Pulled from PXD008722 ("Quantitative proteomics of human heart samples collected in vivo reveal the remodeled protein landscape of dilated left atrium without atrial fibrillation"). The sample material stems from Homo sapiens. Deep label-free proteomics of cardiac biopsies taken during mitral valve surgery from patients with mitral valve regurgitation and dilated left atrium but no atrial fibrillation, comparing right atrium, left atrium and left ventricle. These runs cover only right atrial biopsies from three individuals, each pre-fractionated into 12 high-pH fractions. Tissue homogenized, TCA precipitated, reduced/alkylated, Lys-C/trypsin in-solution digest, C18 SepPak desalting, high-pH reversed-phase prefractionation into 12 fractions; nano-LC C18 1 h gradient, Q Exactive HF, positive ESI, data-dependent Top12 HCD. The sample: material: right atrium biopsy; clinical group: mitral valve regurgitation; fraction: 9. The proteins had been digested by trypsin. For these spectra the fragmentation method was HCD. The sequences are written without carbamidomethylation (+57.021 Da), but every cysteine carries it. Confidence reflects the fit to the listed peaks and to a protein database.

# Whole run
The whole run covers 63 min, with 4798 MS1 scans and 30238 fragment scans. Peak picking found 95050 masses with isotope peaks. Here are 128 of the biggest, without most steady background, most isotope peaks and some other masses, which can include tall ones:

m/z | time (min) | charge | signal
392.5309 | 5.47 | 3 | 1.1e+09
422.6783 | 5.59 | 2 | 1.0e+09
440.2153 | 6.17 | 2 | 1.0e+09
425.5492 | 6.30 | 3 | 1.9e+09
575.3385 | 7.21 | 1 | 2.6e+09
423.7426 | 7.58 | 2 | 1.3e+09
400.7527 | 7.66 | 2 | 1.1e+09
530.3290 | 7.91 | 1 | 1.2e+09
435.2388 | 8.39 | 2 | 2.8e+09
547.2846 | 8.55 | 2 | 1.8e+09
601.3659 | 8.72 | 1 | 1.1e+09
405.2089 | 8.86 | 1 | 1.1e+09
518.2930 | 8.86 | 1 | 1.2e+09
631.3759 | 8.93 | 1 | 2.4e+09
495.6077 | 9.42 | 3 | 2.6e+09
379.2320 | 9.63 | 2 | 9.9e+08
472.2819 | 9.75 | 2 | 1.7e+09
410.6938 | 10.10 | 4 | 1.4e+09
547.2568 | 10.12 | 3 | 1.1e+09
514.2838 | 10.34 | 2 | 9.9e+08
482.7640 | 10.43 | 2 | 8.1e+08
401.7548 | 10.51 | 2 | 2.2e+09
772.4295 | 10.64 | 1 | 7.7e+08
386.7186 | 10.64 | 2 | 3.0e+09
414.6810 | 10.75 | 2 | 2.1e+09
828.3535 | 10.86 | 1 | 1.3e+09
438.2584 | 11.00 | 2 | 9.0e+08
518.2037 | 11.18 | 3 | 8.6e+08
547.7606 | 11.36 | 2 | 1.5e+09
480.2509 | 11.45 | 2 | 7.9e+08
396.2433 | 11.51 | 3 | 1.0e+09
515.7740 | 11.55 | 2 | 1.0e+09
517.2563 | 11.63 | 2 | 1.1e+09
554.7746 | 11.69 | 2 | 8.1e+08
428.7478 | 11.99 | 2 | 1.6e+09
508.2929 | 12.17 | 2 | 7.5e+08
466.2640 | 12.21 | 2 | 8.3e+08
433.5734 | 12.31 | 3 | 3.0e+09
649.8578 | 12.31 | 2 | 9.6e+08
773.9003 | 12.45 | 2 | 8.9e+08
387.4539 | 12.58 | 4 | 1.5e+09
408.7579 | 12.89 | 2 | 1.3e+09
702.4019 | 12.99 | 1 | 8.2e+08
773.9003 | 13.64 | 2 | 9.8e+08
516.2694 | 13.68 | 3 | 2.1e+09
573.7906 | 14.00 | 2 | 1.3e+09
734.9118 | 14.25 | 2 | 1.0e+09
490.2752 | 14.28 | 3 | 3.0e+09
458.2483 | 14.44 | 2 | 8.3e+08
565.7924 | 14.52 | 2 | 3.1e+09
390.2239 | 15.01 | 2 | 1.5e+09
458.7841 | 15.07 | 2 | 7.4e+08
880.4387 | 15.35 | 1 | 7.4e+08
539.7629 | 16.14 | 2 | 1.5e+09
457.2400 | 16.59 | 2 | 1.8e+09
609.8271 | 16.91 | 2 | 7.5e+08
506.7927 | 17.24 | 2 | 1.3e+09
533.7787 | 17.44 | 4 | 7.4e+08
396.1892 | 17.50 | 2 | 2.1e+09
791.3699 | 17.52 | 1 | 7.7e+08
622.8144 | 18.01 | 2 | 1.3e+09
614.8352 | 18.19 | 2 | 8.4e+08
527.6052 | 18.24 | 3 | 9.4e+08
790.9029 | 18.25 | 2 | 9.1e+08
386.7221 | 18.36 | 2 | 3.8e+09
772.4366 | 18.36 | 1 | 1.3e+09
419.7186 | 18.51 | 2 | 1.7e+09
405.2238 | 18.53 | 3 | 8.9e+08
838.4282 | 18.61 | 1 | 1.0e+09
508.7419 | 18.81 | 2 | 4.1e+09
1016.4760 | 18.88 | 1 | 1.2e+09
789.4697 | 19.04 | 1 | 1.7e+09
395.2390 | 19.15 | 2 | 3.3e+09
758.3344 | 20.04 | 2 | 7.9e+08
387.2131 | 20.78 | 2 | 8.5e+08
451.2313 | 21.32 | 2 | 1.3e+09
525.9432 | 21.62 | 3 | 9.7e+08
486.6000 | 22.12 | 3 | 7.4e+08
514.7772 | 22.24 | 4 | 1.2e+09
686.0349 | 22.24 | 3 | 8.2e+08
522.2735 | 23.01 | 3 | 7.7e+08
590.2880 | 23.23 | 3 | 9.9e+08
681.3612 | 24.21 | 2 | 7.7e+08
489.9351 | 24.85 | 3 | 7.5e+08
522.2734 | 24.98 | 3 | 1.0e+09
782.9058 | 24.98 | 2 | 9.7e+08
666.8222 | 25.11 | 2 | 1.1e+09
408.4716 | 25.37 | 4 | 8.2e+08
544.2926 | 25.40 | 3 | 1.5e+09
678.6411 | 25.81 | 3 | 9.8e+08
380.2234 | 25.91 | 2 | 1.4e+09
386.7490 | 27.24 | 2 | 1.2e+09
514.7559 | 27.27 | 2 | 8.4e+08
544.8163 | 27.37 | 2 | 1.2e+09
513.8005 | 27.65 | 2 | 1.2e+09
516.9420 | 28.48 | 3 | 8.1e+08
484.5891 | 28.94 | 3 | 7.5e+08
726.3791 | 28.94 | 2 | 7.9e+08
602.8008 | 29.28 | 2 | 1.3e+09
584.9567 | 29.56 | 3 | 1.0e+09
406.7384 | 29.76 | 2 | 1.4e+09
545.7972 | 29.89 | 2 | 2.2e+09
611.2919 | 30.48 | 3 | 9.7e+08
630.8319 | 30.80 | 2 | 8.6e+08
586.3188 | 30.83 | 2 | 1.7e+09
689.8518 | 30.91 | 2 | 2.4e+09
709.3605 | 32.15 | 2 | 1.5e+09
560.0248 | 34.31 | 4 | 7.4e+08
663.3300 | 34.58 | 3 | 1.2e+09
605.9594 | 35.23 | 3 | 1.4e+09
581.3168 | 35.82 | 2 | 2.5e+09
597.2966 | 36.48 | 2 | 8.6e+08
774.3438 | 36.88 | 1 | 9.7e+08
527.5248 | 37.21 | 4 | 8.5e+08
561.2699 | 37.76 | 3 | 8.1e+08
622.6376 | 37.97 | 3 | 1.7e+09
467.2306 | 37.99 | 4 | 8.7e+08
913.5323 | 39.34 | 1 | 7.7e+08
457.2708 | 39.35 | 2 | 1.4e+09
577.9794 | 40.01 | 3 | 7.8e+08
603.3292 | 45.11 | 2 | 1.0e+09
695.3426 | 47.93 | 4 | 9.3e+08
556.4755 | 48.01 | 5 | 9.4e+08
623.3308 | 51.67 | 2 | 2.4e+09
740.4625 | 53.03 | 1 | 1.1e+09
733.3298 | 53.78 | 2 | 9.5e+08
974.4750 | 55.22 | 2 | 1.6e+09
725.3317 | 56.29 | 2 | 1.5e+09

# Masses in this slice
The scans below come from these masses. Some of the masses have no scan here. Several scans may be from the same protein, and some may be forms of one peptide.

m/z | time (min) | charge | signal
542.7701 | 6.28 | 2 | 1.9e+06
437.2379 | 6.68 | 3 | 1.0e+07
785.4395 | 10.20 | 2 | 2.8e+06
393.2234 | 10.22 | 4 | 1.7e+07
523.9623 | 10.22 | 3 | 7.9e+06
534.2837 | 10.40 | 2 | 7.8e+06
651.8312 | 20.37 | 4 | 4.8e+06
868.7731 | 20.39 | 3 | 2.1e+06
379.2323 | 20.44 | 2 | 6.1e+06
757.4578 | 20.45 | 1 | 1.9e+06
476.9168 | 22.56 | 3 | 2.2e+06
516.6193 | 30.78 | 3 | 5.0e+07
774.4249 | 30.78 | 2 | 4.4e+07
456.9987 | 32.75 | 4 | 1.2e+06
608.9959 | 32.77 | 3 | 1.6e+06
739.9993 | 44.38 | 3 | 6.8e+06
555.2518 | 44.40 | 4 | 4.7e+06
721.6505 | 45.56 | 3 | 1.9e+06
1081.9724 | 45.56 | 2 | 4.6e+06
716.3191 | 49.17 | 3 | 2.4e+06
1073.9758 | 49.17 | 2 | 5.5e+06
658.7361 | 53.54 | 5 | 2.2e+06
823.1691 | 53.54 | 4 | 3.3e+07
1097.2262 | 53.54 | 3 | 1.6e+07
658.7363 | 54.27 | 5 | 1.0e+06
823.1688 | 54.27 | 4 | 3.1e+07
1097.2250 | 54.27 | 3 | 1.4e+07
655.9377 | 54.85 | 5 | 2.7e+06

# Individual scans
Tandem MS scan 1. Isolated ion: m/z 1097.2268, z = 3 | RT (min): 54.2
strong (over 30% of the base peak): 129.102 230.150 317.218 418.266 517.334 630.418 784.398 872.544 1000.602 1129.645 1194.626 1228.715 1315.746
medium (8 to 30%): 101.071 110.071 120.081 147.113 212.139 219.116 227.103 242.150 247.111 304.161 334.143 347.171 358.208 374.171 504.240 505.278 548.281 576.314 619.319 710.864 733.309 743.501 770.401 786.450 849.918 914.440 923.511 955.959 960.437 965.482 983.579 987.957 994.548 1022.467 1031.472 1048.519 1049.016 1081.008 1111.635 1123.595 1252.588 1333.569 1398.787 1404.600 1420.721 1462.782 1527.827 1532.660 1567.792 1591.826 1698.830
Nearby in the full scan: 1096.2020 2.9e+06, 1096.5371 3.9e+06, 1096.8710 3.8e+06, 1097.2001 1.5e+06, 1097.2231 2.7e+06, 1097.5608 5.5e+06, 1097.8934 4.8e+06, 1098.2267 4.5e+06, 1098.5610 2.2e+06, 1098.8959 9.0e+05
What each peak is:
147.113 → y1 +K
317.218 → y3 +GI
418.266 → y4 +T
517.334 → y5 +V
630.418 → y6 +L
743.501 → y7 +I
872.544 → y8 +E
1000.602 → y9 +Q
1129.645 → y10 +E
1228.715 → y11 +V
1315.746 → y12 +S
1462.782 → y13 +M[Oxidation]
1591.826 → y14 +E
1048.519 → y18^2+
230.150 → b2 +TK
358.208 → b3 +Q
505.278 → b4 +F
576.314 → b5 +A
786.450 → b7 +PI
923.511 → b8 +H
994.548 → b9 +A
1123.595 → b10 +E
1194.626 → b11 +A
1420.721 → b13 +PE
710.864 → b13^2+
1567.792 → b14 +F
784.398 → b14^2+
1698.830 → b15 +M
849.918 → b15^2+
914.440 → b16^2+ +E
987.957 → b17^2+ +M[Oxidation]
1031.472 → b18^2+ +S
1081.008 → b19^2+ +V
129.102 → y1-H2O
983.579 → y9-NH3
1111.635 → y10-H2O
1398.787 → y13-CH4SO
1527.827 → y14-CH4SO
212.139 → b2-H2O
1022.467 → b18-H2O^2+
227.103 → int(PE)
347.171 → int(QFA)
374.171 → int(PEF)
548.281 → int(PIHAE)
619.319 → int(PIHAEA)
101.071 → imm(Q)
110.071 → imm(H)
120.081 → imm(F)
1049.016 → y18^2+ isotope
Assignment: TKQFAPIHAEAPEFMEM[Oxidation]SVEQEILVTGIK (0.99)
Protein: ATP synthase F(1) complex subunit beta, mitochondrial (ATP5F1B, P06576)
Probable co-eluting peptide: M[Oxidation]VSLLQEKNDLQLQVQAEQDNLNDAEER, 3+, precursor 1096.20. Ions: b2 247.111, y2 304.161, b3 334.143, y4 504.240, y6 733.309, y8 960.437

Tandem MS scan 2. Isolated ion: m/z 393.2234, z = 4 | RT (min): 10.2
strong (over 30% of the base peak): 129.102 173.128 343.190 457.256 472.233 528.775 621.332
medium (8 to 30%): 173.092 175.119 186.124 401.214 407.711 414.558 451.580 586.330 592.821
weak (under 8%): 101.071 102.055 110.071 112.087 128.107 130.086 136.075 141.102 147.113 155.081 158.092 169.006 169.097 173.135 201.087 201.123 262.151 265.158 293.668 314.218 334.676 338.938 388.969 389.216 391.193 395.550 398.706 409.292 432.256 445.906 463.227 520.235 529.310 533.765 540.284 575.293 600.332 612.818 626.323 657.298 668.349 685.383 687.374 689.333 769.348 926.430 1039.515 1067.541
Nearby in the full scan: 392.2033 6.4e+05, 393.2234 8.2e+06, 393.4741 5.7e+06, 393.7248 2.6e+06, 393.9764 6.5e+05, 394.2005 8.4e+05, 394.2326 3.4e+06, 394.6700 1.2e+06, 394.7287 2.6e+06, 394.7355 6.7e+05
What each peak is:
175.119 → y1 +R
401.214 → y3 +PE
343.190 → y5^2+ +QR
407.711 → y6^2+ +E
472.233 → y7^2+ +E
528.775 → y8^2+ +L
592.821 → y9^2+ +K
395.550 → y9^3+
621.332 → y10^2+ +G
414.558 → y10^3+
457.256 → y11^3+ +K
201.123 → b2 +SI
158.092 → y1-NH3
540.284 → y4-NH3
668.349 → y5-NH3
334.676 → y5-NH3^2+
398.706 → y6-H2O^2+
926.430 → y7-NH3
463.227 → y7-H2O^2+
1039.515 → y8-NH3
612.818 → y10-NH3^2+
173.128 → a2
388.969 → parent-NH3^4+
186.124 → int(KG)
314.218 → int(KGK)
101.071 → imm(Q)
102.055 → imm(E)
112.087 → imm(R-NH3)
389.216 → parent-NH3^4+ isotope
Assignment: SIKGKLEEQRPER (0.99)
Protein: Translationally-controlled tumor protein (TPT1, P13693)

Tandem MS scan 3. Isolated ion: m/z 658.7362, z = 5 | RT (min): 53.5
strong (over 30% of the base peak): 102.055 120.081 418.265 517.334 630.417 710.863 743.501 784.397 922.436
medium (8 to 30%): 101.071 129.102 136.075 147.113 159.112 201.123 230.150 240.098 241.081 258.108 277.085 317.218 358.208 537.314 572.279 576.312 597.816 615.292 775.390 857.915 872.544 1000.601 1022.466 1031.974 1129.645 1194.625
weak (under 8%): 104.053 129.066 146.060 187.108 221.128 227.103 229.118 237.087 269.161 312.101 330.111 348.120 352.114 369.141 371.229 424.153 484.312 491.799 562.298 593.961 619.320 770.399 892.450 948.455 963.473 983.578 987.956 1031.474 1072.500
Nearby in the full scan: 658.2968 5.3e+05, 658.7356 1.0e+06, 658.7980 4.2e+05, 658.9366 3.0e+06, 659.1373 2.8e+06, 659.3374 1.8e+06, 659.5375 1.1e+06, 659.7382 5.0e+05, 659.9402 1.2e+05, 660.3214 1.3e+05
Same neutral mass as scan 1, at another charge. A modification may sit on another residue here, which would move the fragments between the two sites. Recurring here: scan 1's y3, y4, y5, y6, y7, y8, y9 and y10.
What each peak is:
147.113 → y1 +K
317.218 → y3 +GI
159.112 → y3^2+
418.265 → y4 +T
517.334 → y5 +V
630.417 → y6 +L
743.501 → y7 +I
872.544 → y8 +E
1000.601 → y9 +Q
1129.645 → y10 +E
230.150 → b2 +TK
358.208 → b3 +Q
576.312 → b5 +FA
562.298 → b10^2+
1194.625 → b11 +A
597.816 → b11^2+
710.863 → b13^2+ +PE
784.397 → b14^2+ +F
857.915 → b15^2+ +M[Oxidation]
572.279 → b15^3+
922.436 → b16^2+ +E
615.292 → b16^3+
987.956 → b17^2+ +M
1031.474 → b18^2+ +S
129.102 → y1-H2O
201.123 → y4-NH3^2+
983.578 → y9-NH3
491.799 → y9-H2O^2+
775.390 → b14-H2O^2+
1022.466 → b18-H2O^2+
1072.500 → b19-NH3^2+
187.108 → int(SV)
227.103 → int(PE)
229.118 → int(VE)
240.098 → int(EQ-H2O)
258.108 → int(EQ)
277.085 → int(M[Oxidation]E)
330.111 → int(EMS-H2O)
348.120 → int(EMS)
371.229 → int(LVTG)
424.153 → int(EFM[Oxidation])
619.320 → int(PIHAEA)
101.071 → imm(Q)
102.055 → imm(E)
104.053 → imm(M)
120.081 → imm(F)
1031.974 → b18^2+ isotope
Assignment: TKQFAPIHAEAPEFM[Oxidation]EMSVEQEILVTGIK (0.98)
Protein: ATP synthase F(1) complex subunit beta, mitochondrial (ATP5F1B, P06576)

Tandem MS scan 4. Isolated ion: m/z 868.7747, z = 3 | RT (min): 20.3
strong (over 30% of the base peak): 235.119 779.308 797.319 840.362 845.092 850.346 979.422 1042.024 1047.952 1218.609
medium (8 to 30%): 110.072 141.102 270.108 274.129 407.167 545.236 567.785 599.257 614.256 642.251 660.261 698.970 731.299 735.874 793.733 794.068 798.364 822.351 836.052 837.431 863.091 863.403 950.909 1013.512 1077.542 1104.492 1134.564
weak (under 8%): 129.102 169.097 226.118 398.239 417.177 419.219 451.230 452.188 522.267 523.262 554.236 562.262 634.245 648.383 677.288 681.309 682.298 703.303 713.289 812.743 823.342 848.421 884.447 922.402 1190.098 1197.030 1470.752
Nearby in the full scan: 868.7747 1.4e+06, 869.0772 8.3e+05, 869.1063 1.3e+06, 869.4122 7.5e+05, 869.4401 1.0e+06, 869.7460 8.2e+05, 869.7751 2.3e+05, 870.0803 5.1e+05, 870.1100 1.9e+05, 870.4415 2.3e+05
What each peak is:
837.431 → y7
419.219 → y7^2+
1134.564 → y10 +PAE
567.785 → y10^2+
1013.512 → y20^2+
1042.024 → y21^2+ +G
1077.542 → y22^2+ +A
1190.098 → y24^2+ +PQ
793.733 → y24^3+
1218.609 → y25^2+ +G
812.743 → y25^3+
845.092 → y26^3+ +P
169.097 → b2 +AP
226.118 → b3 +G
451.230 → b5 +PQ
522.267 → b6 +A
1470.752 → b17
735.874 → b17^2+
884.447 → b20^2+ +PAE
562.262 → b7-NH3
141.102 → a2
863.091 → parent-NH3^3+
110.072 → imm(H)
794.068 → y24^3+ isotope
Assignment: APGPQAGPGPGVRDAAAPAEPQAQHTR (0.90)
Protein: Wolframin (WFS1, O76024)

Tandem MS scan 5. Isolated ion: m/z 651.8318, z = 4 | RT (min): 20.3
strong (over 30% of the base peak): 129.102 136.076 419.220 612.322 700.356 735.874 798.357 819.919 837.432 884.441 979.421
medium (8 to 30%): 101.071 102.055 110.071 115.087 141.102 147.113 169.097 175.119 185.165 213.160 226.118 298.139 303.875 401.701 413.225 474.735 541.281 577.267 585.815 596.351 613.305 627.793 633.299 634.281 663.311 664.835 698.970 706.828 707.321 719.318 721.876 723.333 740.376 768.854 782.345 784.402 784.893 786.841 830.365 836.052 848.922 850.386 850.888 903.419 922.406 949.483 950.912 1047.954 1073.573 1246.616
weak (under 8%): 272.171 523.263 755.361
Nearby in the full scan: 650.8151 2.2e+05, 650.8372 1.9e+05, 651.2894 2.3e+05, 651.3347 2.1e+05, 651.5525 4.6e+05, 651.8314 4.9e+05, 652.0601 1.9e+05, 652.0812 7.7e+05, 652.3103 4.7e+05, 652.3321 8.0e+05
Same neutral mass as scan 4, in a different charge state and at about the same time. Recurring here: that scan's b2, b3, b17^2+, b20^2+, y7 and y7^2+.
What each peak is:
175.119 → y1 +R
413.225 → y3 +HT
541.281 → y4 +Q
612.322 → y5 +A
740.376 → y6 +Q
837.432 → y7 +P
419.220 → y7^2+
169.097 → b2 +AP
226.118 → b3 +G
664.835 → b15^2+
700.356 → b16^2+ +A
735.874 → b17^2+ +A
784.402 → b18^2+ +P
819.919 → b19^2+ +A
884.441 → b20^2+ +E
474.735 → y8-H2O^2+
141.102 → a2
298.139 → int(PAE)
101.071 → imm(Q)
102.055 → imm(E)
110.071 → imm(H)
Assignment: APGPQAGPGPGVRDAAAPAEPQAQHTR (0.99)
Protein: Wolframin (WFS1, O76024)

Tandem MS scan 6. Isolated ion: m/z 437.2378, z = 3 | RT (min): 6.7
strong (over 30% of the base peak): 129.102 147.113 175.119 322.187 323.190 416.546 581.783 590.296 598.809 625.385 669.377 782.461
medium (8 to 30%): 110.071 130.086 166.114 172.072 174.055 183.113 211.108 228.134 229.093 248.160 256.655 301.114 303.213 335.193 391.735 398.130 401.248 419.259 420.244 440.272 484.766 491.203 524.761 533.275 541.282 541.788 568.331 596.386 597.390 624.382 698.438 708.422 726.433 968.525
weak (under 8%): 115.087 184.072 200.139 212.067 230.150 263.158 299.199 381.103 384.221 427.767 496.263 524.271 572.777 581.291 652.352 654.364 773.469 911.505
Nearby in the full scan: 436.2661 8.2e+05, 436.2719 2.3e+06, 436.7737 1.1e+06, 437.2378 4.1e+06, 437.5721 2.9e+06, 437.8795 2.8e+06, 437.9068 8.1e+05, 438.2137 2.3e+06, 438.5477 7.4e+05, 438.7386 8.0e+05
What each peak is:
147.113 → y1 +K
303.213 → y2 +R
440.272 → y3 +H
568.331 → y4 +Q
669.377 → y5 +T
335.193 → y5^2+
782.461 → y6 +I
391.735 → y6^2+
911.505 → y7 +E
968.525 → y8 +G
484.766 → y8^2+
541.788 → y9^2+ +N
598.809 → y10^2+ +N
228.134 → b2 +LN
129.102 → y1-H2O
130.086 → y1-NH3
652.352 → y5-NH3
533.275 → y9-NH3^2+
590.296 → y10-NH3^2+
211.108 → b2-NH3
200.139 → a2
301.114 → int(NGE)
110.071 → imm(H)
Assignment: LNNGEITQHRK (0.99)
Protein: C4b-binding protein alpha chain (C4BPA, P04003)

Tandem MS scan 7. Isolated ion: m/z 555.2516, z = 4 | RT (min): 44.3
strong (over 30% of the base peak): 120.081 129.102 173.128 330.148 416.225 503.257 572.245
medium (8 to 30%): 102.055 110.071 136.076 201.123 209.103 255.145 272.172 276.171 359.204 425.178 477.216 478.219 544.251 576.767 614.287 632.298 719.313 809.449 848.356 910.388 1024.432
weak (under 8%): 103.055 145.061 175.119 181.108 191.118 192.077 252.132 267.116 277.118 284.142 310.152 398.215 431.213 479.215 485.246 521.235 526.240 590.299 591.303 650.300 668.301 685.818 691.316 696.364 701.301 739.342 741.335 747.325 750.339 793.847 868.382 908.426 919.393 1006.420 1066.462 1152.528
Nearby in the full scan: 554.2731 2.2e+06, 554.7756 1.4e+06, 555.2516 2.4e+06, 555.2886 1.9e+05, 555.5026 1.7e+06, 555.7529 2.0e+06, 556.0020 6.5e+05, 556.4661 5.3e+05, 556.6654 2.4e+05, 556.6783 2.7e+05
What each peak is:
175.119 → y1 +R
272.172 → y2 +P
359.204 → y3 +S
416.225 → y4 +G
503.257 → y5 +S
252.132 → y5^2+
632.298 → y6 +E
747.325 → y7 +D
910.388 → y8 +Y
1024.432 → y9 +N
1152.528 → y10 +K
576.767 → y10^2+
650.300 → y11^2+ +F
685.818 → y12^2+ +A
750.339 → y13^2+ +E
209.103 → b2 +AH
310.152 → b3 +T
425.178 → b4 +D
572.245 → b5 +F
719.313 → b6 +F
848.356 → b7 +E
919.393 → b8 +A
1066.462 → b9 +F
793.847 → b13^2+
255.145 → y2-NH3
398.215 → y4-H2O
485.246 → y5-H2O
614.287 → y6-H2O
1006.420 → y9-H2O
741.335 → y13-H2O^2+
701.301 → b6-H2O
181.108 → a2
544.251 → a5
691.316 → a6
145.061 → int(SG)
276.171 → int(FK)
277.118 → int(FE)
521.235 → int(KNYD)
102.055 → imm(E)
110.071 → imm(H)
120.081 → imm(F)
136.076 → imm(Y)
Assignment: AHTDFFEAFKNYDESGSPR (0.99)
Protein: COP9 signalosome complex subunit 2 (COPS2, P61201)

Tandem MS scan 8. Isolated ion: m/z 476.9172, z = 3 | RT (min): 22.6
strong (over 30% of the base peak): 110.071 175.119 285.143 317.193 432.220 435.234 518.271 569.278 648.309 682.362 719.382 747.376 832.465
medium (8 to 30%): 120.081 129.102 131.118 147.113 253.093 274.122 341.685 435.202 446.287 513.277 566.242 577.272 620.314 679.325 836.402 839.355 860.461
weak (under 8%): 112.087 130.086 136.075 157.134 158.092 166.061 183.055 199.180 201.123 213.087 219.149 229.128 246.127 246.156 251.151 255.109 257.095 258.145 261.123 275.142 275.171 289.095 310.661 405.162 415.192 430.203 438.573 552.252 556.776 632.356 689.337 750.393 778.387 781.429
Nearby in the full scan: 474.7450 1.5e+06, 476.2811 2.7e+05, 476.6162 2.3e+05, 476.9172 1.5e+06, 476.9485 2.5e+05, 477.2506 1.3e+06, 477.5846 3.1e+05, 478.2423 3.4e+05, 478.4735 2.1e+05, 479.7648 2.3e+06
What each peak is:
175.119 → y1 +R
246.156 → y2 +A
317.193 → y3 +A
432.220 → y4 +D
569.278 → y5 +H
285.143 → y5^2+
682.362 → y6 +I
341.685 → y6^2+
781.429 → y7 +V
438.573 → y12^3+
430.203 → b4
577.272 → b5 +F
648.309 → b6 +A
747.376 → b7 +V
860.461 → b8 +I
556.776 → b10^2+ +HD
158.092 → y1-NH3
229.128 → y2-NH3
415.192 → y4-NH3
552.252 → y5-NH3
255.109 → b2-NH3
620.314 → a6
719.382 → a7
832.465 → a8
251.151 → int(IH)
253.093 → int(HD)
110.071 → imm(H)
112.087 → imm(R-NH3)
120.081 → imm(F)
Assignment: DRTGFAVIHDAAR (0.99)
Protein: Cyclin-dependent kinase 4 inhibitor C (CDKN2C, P42773)

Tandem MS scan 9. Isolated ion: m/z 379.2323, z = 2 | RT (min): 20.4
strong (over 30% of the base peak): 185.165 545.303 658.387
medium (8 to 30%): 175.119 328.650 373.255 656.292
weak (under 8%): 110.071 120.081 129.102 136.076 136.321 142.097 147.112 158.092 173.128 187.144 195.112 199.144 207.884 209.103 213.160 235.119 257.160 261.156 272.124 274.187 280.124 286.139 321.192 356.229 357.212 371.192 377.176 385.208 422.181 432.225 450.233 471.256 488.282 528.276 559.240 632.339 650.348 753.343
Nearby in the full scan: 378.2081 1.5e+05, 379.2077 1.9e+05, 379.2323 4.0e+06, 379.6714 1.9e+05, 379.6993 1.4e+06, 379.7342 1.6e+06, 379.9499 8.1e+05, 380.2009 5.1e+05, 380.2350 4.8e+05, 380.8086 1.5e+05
What each peak is:
175.119 → y1 +R
274.187 → y2 +V
373.255 → y3 +V
488.282 → y4 +D
545.303 → y5 +G
658.387 → y6 +L
213.160 → b2 +VL
385.208 → b4 +GD
158.092 → y1-NH3
257.160 → y2-NH3
356.229 → y3-NH3
471.256 → y4-NH3
528.276 → y5-NH3
185.165 → a2
357.212 → a4
199.144 → int(VV)
272.124 → int(GDV)
286.139 → int(LGD)
371.192 → int(GDVV)
Assignment: VLGDVVR (0.99)
Protein: A-kinase anchor protein 13 (AKAP13, Q12802)
Probable co-eluting peptide: SIKGYTLPPHCSR, 4+, precursor 379.70. Ions: y3 422.181, y4 559.240, b6 650.348, y5 656.292, y6 753.343

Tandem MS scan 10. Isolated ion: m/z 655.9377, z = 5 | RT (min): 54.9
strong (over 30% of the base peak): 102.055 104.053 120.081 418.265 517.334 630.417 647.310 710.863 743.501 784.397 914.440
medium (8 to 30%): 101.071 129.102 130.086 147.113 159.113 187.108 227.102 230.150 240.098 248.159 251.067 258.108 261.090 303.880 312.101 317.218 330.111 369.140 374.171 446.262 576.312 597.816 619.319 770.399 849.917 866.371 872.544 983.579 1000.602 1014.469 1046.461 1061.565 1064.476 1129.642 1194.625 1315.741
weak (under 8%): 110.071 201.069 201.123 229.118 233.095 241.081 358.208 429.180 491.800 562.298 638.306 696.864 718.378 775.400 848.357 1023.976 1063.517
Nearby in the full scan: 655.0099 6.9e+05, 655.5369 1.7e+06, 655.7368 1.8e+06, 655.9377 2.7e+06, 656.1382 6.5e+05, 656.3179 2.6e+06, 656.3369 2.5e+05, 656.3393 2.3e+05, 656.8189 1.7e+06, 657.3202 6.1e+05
What each peak is:
147.113 → y1 +K
317.218 → y3 +GI
159.113 → y3^2+
418.265 → y4 +T
517.334 → y5 +V
630.417 → y6 +L
743.501 → y7 +I
872.544 → y8 +E
1000.602 → y9 +Q
1129.642 → y10 +E
1315.741 → y12 +SV
230.150 → b2 +TK
358.208 → b3 +Q
576.312 → b5 +FA
562.298 → b10^2+
1194.625 → b11 +A
597.816 → b11^2+
710.863 → b13^2+ +PE
784.397 → b14^2+ +F
849.917 → b15^2+ +M
914.440 → b16^2+ +E
129.102 → y1-H2O
130.086 → y1-NH3
201.123 → y4-NH3^2+
983.579 → y9-NH3
491.800 → y9-H2O^2+
775.400 → b14-H2O^2+
1014.469 → b18-H2O^2+
187.108 → int(SV)
227.102 → int(PE)
229.118 → int(VE)
233.095 → int(ME-CO)
240.098 → int(EQ-H2O)
258.108 → int(EQ)
261.090 → int(ME)
374.171 → int(PEF)
619.319 → int(PIHAEA)
101.071 → imm(Q)
102.055 → imm(E)
104.053 → imm(M)
110.071 → imm(H)
120.081 → imm(F)
Assignment: TKQFAPIHAEAPEFMEMSVEQEILVTGIK via the M+2 peak (0.99)
Protein: ATP synthase F(1) complex subunit beta, mitochondrial (ATP5F1B, P06576)

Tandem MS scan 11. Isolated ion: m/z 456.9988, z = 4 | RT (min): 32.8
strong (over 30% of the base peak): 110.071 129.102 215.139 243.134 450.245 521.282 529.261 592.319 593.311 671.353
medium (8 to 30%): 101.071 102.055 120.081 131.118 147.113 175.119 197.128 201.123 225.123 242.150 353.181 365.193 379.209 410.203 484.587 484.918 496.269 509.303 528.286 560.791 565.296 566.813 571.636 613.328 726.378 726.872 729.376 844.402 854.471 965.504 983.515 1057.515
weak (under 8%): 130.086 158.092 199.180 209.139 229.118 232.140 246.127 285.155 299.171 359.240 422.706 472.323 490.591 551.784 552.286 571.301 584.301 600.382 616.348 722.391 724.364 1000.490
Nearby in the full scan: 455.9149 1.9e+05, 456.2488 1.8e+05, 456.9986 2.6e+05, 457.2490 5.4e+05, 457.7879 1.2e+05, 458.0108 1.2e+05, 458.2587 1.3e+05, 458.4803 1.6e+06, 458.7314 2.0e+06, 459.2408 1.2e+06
What each peak is:
175.119 → y1 +R
232.140 → y2 +G
379.209 → y3 +F
450.245 → y4 +A
521.282 → y5 +A
592.319 → y6 +A
729.376 → y7 +H
365.193 → y7^2+
844.402 → y8 +D
422.706 → y8^2+
1000.490 → y10 +GV
1057.515 → y11 +G
529.261 → y11^2+
593.311 → y12^2+ +K
671.353 → y14^2+ +GV
490.591 → y15^3+ +Q
528.286 → y16^3+ +L
571.301 → y17^3+ +E
243.134 → b2 +LE
158.092 → y1-NH3
584.301 → y12-H2O^2+
726.378 → y15-H2O^2+
726.872 → y15-NH3^2+
225.123 → b2-H2O
215.139 → a2
242.150 → int(LQ)
285.155 → int(QGV)
299.171 → int(LQG)
101.071 → imm(Q)
102.055 → imm(E)
110.071 → imm(H)
120.081 → imm(F)
571.636 → y17^3+ isotope
Assignment: LELQGVKGGVDHAAAFGR (0.99)
Protein: Glyoxalase domain-containing protein 4 (GLOD4, Q9HC38)

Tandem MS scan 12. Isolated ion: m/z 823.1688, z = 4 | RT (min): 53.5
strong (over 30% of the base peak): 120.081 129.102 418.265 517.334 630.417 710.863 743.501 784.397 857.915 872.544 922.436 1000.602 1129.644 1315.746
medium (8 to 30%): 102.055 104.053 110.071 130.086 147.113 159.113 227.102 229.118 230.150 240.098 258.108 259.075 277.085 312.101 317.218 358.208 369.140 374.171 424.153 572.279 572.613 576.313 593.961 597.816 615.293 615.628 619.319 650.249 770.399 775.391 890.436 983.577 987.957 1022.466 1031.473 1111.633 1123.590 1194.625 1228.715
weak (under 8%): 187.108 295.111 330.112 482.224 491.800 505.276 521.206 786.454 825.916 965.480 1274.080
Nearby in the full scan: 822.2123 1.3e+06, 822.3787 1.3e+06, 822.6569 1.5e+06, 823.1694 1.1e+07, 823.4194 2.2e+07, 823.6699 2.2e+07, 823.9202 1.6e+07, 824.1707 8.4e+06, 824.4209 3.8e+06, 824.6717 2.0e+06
The same neutral mass as scan 3, in a different charge state and at about the same time. Recurring here: that scan's y3^2+, y4, y5, y6, y7, y8, y9 and y10.
What each peak is:
147.113 → y1 +K
317.218 → y3 +GI
159.113 → y3^2+
418.265 → y4 +T
517.334 → y5 +V
630.417 → y6 +L
743.501 → y7 +I
872.544 → y8 +E
1000.602 → y9 +Q
1129.644 → y10 +E
1228.715 → y11 +V
1315.746 → y12 +S
230.150 → b2 +TK
358.208 → b3 +Q
505.276 → b4 +F
576.313 → b5 +A
786.454 → b7 +PI
1123.590 → b10 +HAE
1194.625 → b11 +A
597.816 → b11^2+
710.863 → b13^2+ +PE
784.397 → b14^2+ +F
857.915 → b15^2+ +M[Oxidation]
572.279 → b15^3+
922.436 → b16^2+ +E
615.293 → b16^3+
987.957 → b17^2+ +M
1031.473 → b18^2+ +S
1274.080 → b22^2+
129.102 → y1-H2O
130.086 → y1-NH3
983.577 → y9-NH3
491.800 → y9-H2O^2+
1111.633 → y10-H2O
775.391 → b14-H2O^2+
1022.466 → b18-H2O^2+
187.108 → int(SV)
227.102 → int(PE)
229.118 → int(VE)
240.098 → int(EQ-H2O)
258.108 → int(EQ)
259.075 → int(M[Oxidation]E-H2O)
277.085 → int(M[Oxidation]E)
295.111 → int(FM[Oxidation])
374.171 → int(PEF)
424.153 → int(EFM[Oxidation])
521.206 → int(PEFM[Oxidation])
619.319 → int(PIHAEA)
650.249 → int(PEFM[Oxidation]E)
102.055 → imm(E)
104.053 → imm(M)
110.071 → imm(H)
120.081 → imm(F)
572.613 → b15^3+ isotope
615.628 → b16^3+ isotope
Assignment: TKQFAPIHAEAPEFM[Oxidation]EMSVEQEILVTGIK (0.99)
Protein: ATP synthase F(1) complex subunit beta, mitochondrial (ATP5F1B, P06576)

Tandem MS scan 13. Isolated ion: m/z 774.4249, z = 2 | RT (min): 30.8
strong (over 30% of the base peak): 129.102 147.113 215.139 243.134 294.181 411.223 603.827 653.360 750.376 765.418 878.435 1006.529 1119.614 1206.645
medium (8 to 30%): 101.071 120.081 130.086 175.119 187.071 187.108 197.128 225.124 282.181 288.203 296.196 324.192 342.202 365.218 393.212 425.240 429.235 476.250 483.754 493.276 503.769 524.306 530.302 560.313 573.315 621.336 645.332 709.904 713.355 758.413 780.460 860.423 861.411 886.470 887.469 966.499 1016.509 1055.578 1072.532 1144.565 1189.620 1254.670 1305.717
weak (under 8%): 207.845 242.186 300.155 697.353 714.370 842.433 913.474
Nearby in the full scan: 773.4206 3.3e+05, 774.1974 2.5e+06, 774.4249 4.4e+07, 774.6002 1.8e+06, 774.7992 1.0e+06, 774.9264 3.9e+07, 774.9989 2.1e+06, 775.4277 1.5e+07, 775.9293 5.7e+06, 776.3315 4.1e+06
What each peak is:
147.113 → y1 +K
294.181 → y2 +F
365.218 → y3 +A
493.276 → y4 +Q
621.336 → y5 +Q
750.376 → y6 +E
878.435 → y7 +Q
1006.529 → y8 +K
503.769 → y8^2+
1119.614 → y9 +L
560.313 → y9^2+
1206.645 → y10 +S
603.827 → y10^2+
1305.717 → y11 +V
653.360 → y11^2+
709.904 → y12^2+ +L
243.134 → b2 +EL
342.202 → b3 +V
429.235 → b4 +S
1055.578 → b9
1254.670 → b11 +QA
129.102 → y1-H2O
130.086 → y1-NH3
476.250 → y4-NH3
860.423 → y7-H2O
861.411 → y7-NH3
1189.620 → y10-NH3
225.124 → b2-H2O
324.192 → b3-H2O
411.223 → b4-H2O
524.306 → b5-H2O
780.460 → b7-H2O
215.139 → a2
765.418 → parent-H2O^2+
187.108 → int(VS)
242.186 → int(LK)
101.071 → imm(Q)
120.081 → imm(F)
Assignment: ELVSLKQEQQAFK (0.99)
Protein: Cytoskeleton-associated protein 4 (CKAP4, Q07065)

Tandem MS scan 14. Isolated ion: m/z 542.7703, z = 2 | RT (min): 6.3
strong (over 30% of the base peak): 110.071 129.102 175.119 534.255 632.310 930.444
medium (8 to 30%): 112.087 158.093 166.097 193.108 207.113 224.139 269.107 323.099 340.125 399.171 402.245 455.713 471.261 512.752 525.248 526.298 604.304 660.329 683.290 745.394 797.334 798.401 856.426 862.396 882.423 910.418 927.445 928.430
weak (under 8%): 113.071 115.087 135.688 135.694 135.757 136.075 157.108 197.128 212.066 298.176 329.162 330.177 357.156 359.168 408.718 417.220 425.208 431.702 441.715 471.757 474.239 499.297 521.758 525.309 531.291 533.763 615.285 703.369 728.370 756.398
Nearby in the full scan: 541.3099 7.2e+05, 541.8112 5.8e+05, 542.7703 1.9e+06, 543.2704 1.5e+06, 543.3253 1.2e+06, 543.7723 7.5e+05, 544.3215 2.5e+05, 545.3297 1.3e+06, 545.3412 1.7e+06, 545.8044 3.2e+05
What each peak is:
175.119 → y1 +R
402.245 → y3 +NL
531.291 → y4 +E
660.329 → y5 +E
408.718 → y6^2+ +R
474.239 → y7^2+ +M
269.107 → b2 +HM
425.208 → b3 +R
683.290 → b5 +EE
797.334 → b6 +N
399.171 → b6^2+
910.418 → b7 +L
455.713 → b7^2+
157.108 → y1-H2O
158.093 → y1-NH3
930.444 → y7-NH3
882.423 → a7
533.763 → parent-H2O^2+
534.255 → parent-NH3^2+
110.071 → imm(H)
112.087 → imm(R-NH3)
Assignment: HMREENLR (0.99)
Protein: Coiled-coil domain-containing protein 6 (CCDC6, Q16204)

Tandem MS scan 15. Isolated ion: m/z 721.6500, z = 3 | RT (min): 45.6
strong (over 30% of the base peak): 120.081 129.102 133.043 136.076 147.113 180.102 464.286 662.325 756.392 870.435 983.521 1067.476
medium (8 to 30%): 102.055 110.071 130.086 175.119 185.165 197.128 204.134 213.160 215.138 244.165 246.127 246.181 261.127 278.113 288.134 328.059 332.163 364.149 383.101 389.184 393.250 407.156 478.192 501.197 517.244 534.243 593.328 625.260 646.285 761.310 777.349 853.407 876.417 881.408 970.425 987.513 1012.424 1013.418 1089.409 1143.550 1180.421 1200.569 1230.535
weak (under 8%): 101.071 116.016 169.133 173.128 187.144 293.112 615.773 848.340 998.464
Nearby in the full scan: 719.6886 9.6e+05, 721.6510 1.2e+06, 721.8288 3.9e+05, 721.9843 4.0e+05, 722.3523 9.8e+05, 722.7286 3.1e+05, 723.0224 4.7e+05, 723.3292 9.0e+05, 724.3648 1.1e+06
What each peak is:
147.113 → y1 +K
246.181 → y2 +V
393.250 → y3 +F
197.128 → y3^2+
464.286 → y4 +A
593.328 → y5 +E
756.392 → y6 +Y
870.435 → y7 +N
983.521 → y8 +I
1143.550 → y9 +C
1200.569 → y10 +G
261.127 → b2 +LM[Oxidation]
332.163 → b3 +A
389.184 → b4 +G
517.244 → b5 +Q
646.285 → b6 +E
761.310 → b7 +D
848.340 → b8 +S
1180.421 → b11 +N[Deamidated]GC
129.102 → y1-H2O
130.086 → y1-NH3
853.407 → y7-NH3
278.113 → int(NY)
293.112 → int(YE)
364.149 → int(YEA)
407.156 → int(NYE)
478.192 → int(NYEA)
101.071 → imm(Q)
102.055 → imm(E)
120.081 → imm(F)
133.043 → imm(C(cam))
136.076 → imm(Y)
Assignment: LM[Oxidation]AGQEDSN[Deamidated]GCINYEAFVK (0.98)
Protein: Myosin light chain 3 (MYL3, P08590) (or a close relative)

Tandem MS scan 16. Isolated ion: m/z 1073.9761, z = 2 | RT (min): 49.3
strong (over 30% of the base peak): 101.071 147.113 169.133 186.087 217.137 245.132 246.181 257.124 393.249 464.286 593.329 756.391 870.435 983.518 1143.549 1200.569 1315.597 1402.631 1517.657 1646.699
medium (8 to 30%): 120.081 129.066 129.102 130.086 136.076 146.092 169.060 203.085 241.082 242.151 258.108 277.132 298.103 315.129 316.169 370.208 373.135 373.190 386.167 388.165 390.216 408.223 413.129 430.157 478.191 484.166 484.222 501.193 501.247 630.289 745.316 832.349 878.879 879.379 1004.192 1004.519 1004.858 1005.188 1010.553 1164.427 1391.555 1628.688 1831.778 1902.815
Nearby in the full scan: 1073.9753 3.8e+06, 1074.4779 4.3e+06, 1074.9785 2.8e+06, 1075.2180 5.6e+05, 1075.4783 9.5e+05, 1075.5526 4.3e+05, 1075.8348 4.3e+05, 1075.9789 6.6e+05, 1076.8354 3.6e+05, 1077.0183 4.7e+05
Against scan 15, the neutral mass is about 15.99 Da lighter. The peaks in common include scan 15's y3, y4, y5, y6, y7, y8, y9 and y10. Shifted by that mass: scan 15's b2 to 245.132, b3 to 316.169, b4 to 373.190, b5 to 501.247, b6 to 630.289.
What each peak is:
147.113 → y1 +K
246.181 → y2 +V
393.249 → y3 +F
464.286 → y4 +A
593.329 → y5 +E
756.391 → y6 +Y
870.435 → y7 +N
983.518 → y8 +I
1143.549 → y9 +C
1200.569 → y10 +G
1315.597 → y11 +N[Deamidated]
1402.631 → y12 +S
1517.657 → y13 +D
1646.699 → y14 +E
1831.778 → y16 +GQ
1902.815 → y17 +A
245.132 → b2 +LM
316.169 → b3 +A
373.190 → b4 +G
501.247 → b5 +Q
630.289 → b6 +E
745.316 → b7 +D
832.349 → b8 +S
1164.427 → b11 +N[Deamidated]GC
1391.555 → b13 +IN
129.102 → y1-H2O
130.086 → y1-NH3
1628.688 → y14-H2O
878.879 → y15-H2O^2+
484.222 → b5-NH3
217.137 → a2
129.066 → int(AG)
186.087 → int(GQ)
203.085 → int(MA)
257.124 → int(AGQ)
258.108 → int(QE)
315.129 → int(GQE)
373.135 → int(QED)
386.167 → int(AGQE)
388.165 → int(CIN)
430.157 → int(GQED)
478.191 → int(NYEA)
101.071 → imm(Q)
120.081 → imm(F)
136.076 → imm(Y)
879.379 → y15-H2O^2+ isotope
Assignment: LMAGQEDSN[Deamidated]GCINYEAFVK (0.99)
Protein: Myosin light chain 3 (MYL3, P08590) (or a close relative)

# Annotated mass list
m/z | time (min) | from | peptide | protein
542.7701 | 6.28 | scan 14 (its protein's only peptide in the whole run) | HMREENLR | CCDC6 (rests on one peptide)
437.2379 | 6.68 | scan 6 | LNNGEITQHRK | C4BPA
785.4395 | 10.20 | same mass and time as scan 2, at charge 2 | SIKGKLEEQRPER | TPT1
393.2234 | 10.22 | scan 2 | SIKGKLEEQRPER | TPT1
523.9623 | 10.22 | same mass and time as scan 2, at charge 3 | SIKGKLEEQRPER | TPT1
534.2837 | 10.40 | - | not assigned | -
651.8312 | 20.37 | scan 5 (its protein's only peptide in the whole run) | APGPQAGPGPGVRDAAAPAEPQAQHTR | WFS1 (rests on one peptide)
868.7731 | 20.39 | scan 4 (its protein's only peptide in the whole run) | APGPQAGPGPGVRDAAAPAEPQAQHTR | WFS1 (rests on one peptide)
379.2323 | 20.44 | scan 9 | VLGDVVR | AKAP13
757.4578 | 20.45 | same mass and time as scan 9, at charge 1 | VLGDVVR | AKAP13
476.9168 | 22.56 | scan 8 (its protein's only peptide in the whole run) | DRTGFAVIHDAAR | CDKN2C (rests on one peptide)
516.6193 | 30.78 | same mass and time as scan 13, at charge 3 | ELVSLKQEQQAFK | CKAP4
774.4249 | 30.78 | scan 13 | ELVSLKQEQQAFK | CKAP4
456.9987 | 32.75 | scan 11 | LELQGVKGGVDHAAAFGR | GLOD4
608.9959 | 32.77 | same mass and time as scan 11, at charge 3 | LELQGVKGGVDHAAAFGR | GLOD4
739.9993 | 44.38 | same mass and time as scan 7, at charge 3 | AHTDFFEAFKNYDESGSPR | COPS2
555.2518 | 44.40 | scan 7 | AHTDFFEAFKNYDESGSPR | COPS2
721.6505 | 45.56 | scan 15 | LM[Oxidation]AGQEDSN[Deamidated]GCINYEAFVK | MYL3 (or a close relative)
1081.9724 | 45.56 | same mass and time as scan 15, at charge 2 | LM[Oxidation]AGQEDSN[Deamidated]GCINYEAFVK | MYL3 (or a close relative)
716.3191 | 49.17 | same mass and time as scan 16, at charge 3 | LMAGQEDSN[Deamidated]GCINYEAFVK | MYL3 (or a close relative)
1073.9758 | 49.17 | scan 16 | LMAGQEDSN[Deamidated]GCINYEAFVK | MYL3 (or a close relative)
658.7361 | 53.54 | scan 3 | TKQFAPIHAEAPEFM[Oxidation]EMSVEQEILVTGIK | ATP5F1B
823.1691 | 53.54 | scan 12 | TKQFAPIHAEAPEFM[Oxidation]EMSVEQEILVTGIK | ATP5F1B
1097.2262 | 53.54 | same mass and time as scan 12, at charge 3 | TKQFAPIHAEAPEFM[Oxidation]EMSVEQEILVTGIK | ATP5F1B
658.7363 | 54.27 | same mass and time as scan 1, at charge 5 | TKQFAPIHAEAPEFMEM[Oxidation]SVEQEILVTGIK | ATP5F1B
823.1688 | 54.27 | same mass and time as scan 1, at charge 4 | TKQFAPIHAEAPEFMEM[Oxidation]SVEQEILVTGIK | ATP5F1B
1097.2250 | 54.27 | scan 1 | TKQFAPIHAEAPEFMEM[Oxidation]SVEQEILVTGIK | ATP5F1B
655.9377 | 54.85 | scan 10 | TKQFAPIHAEAPEFMEMSVEQEILVTGIK via the M+2 peak | ATP5F1B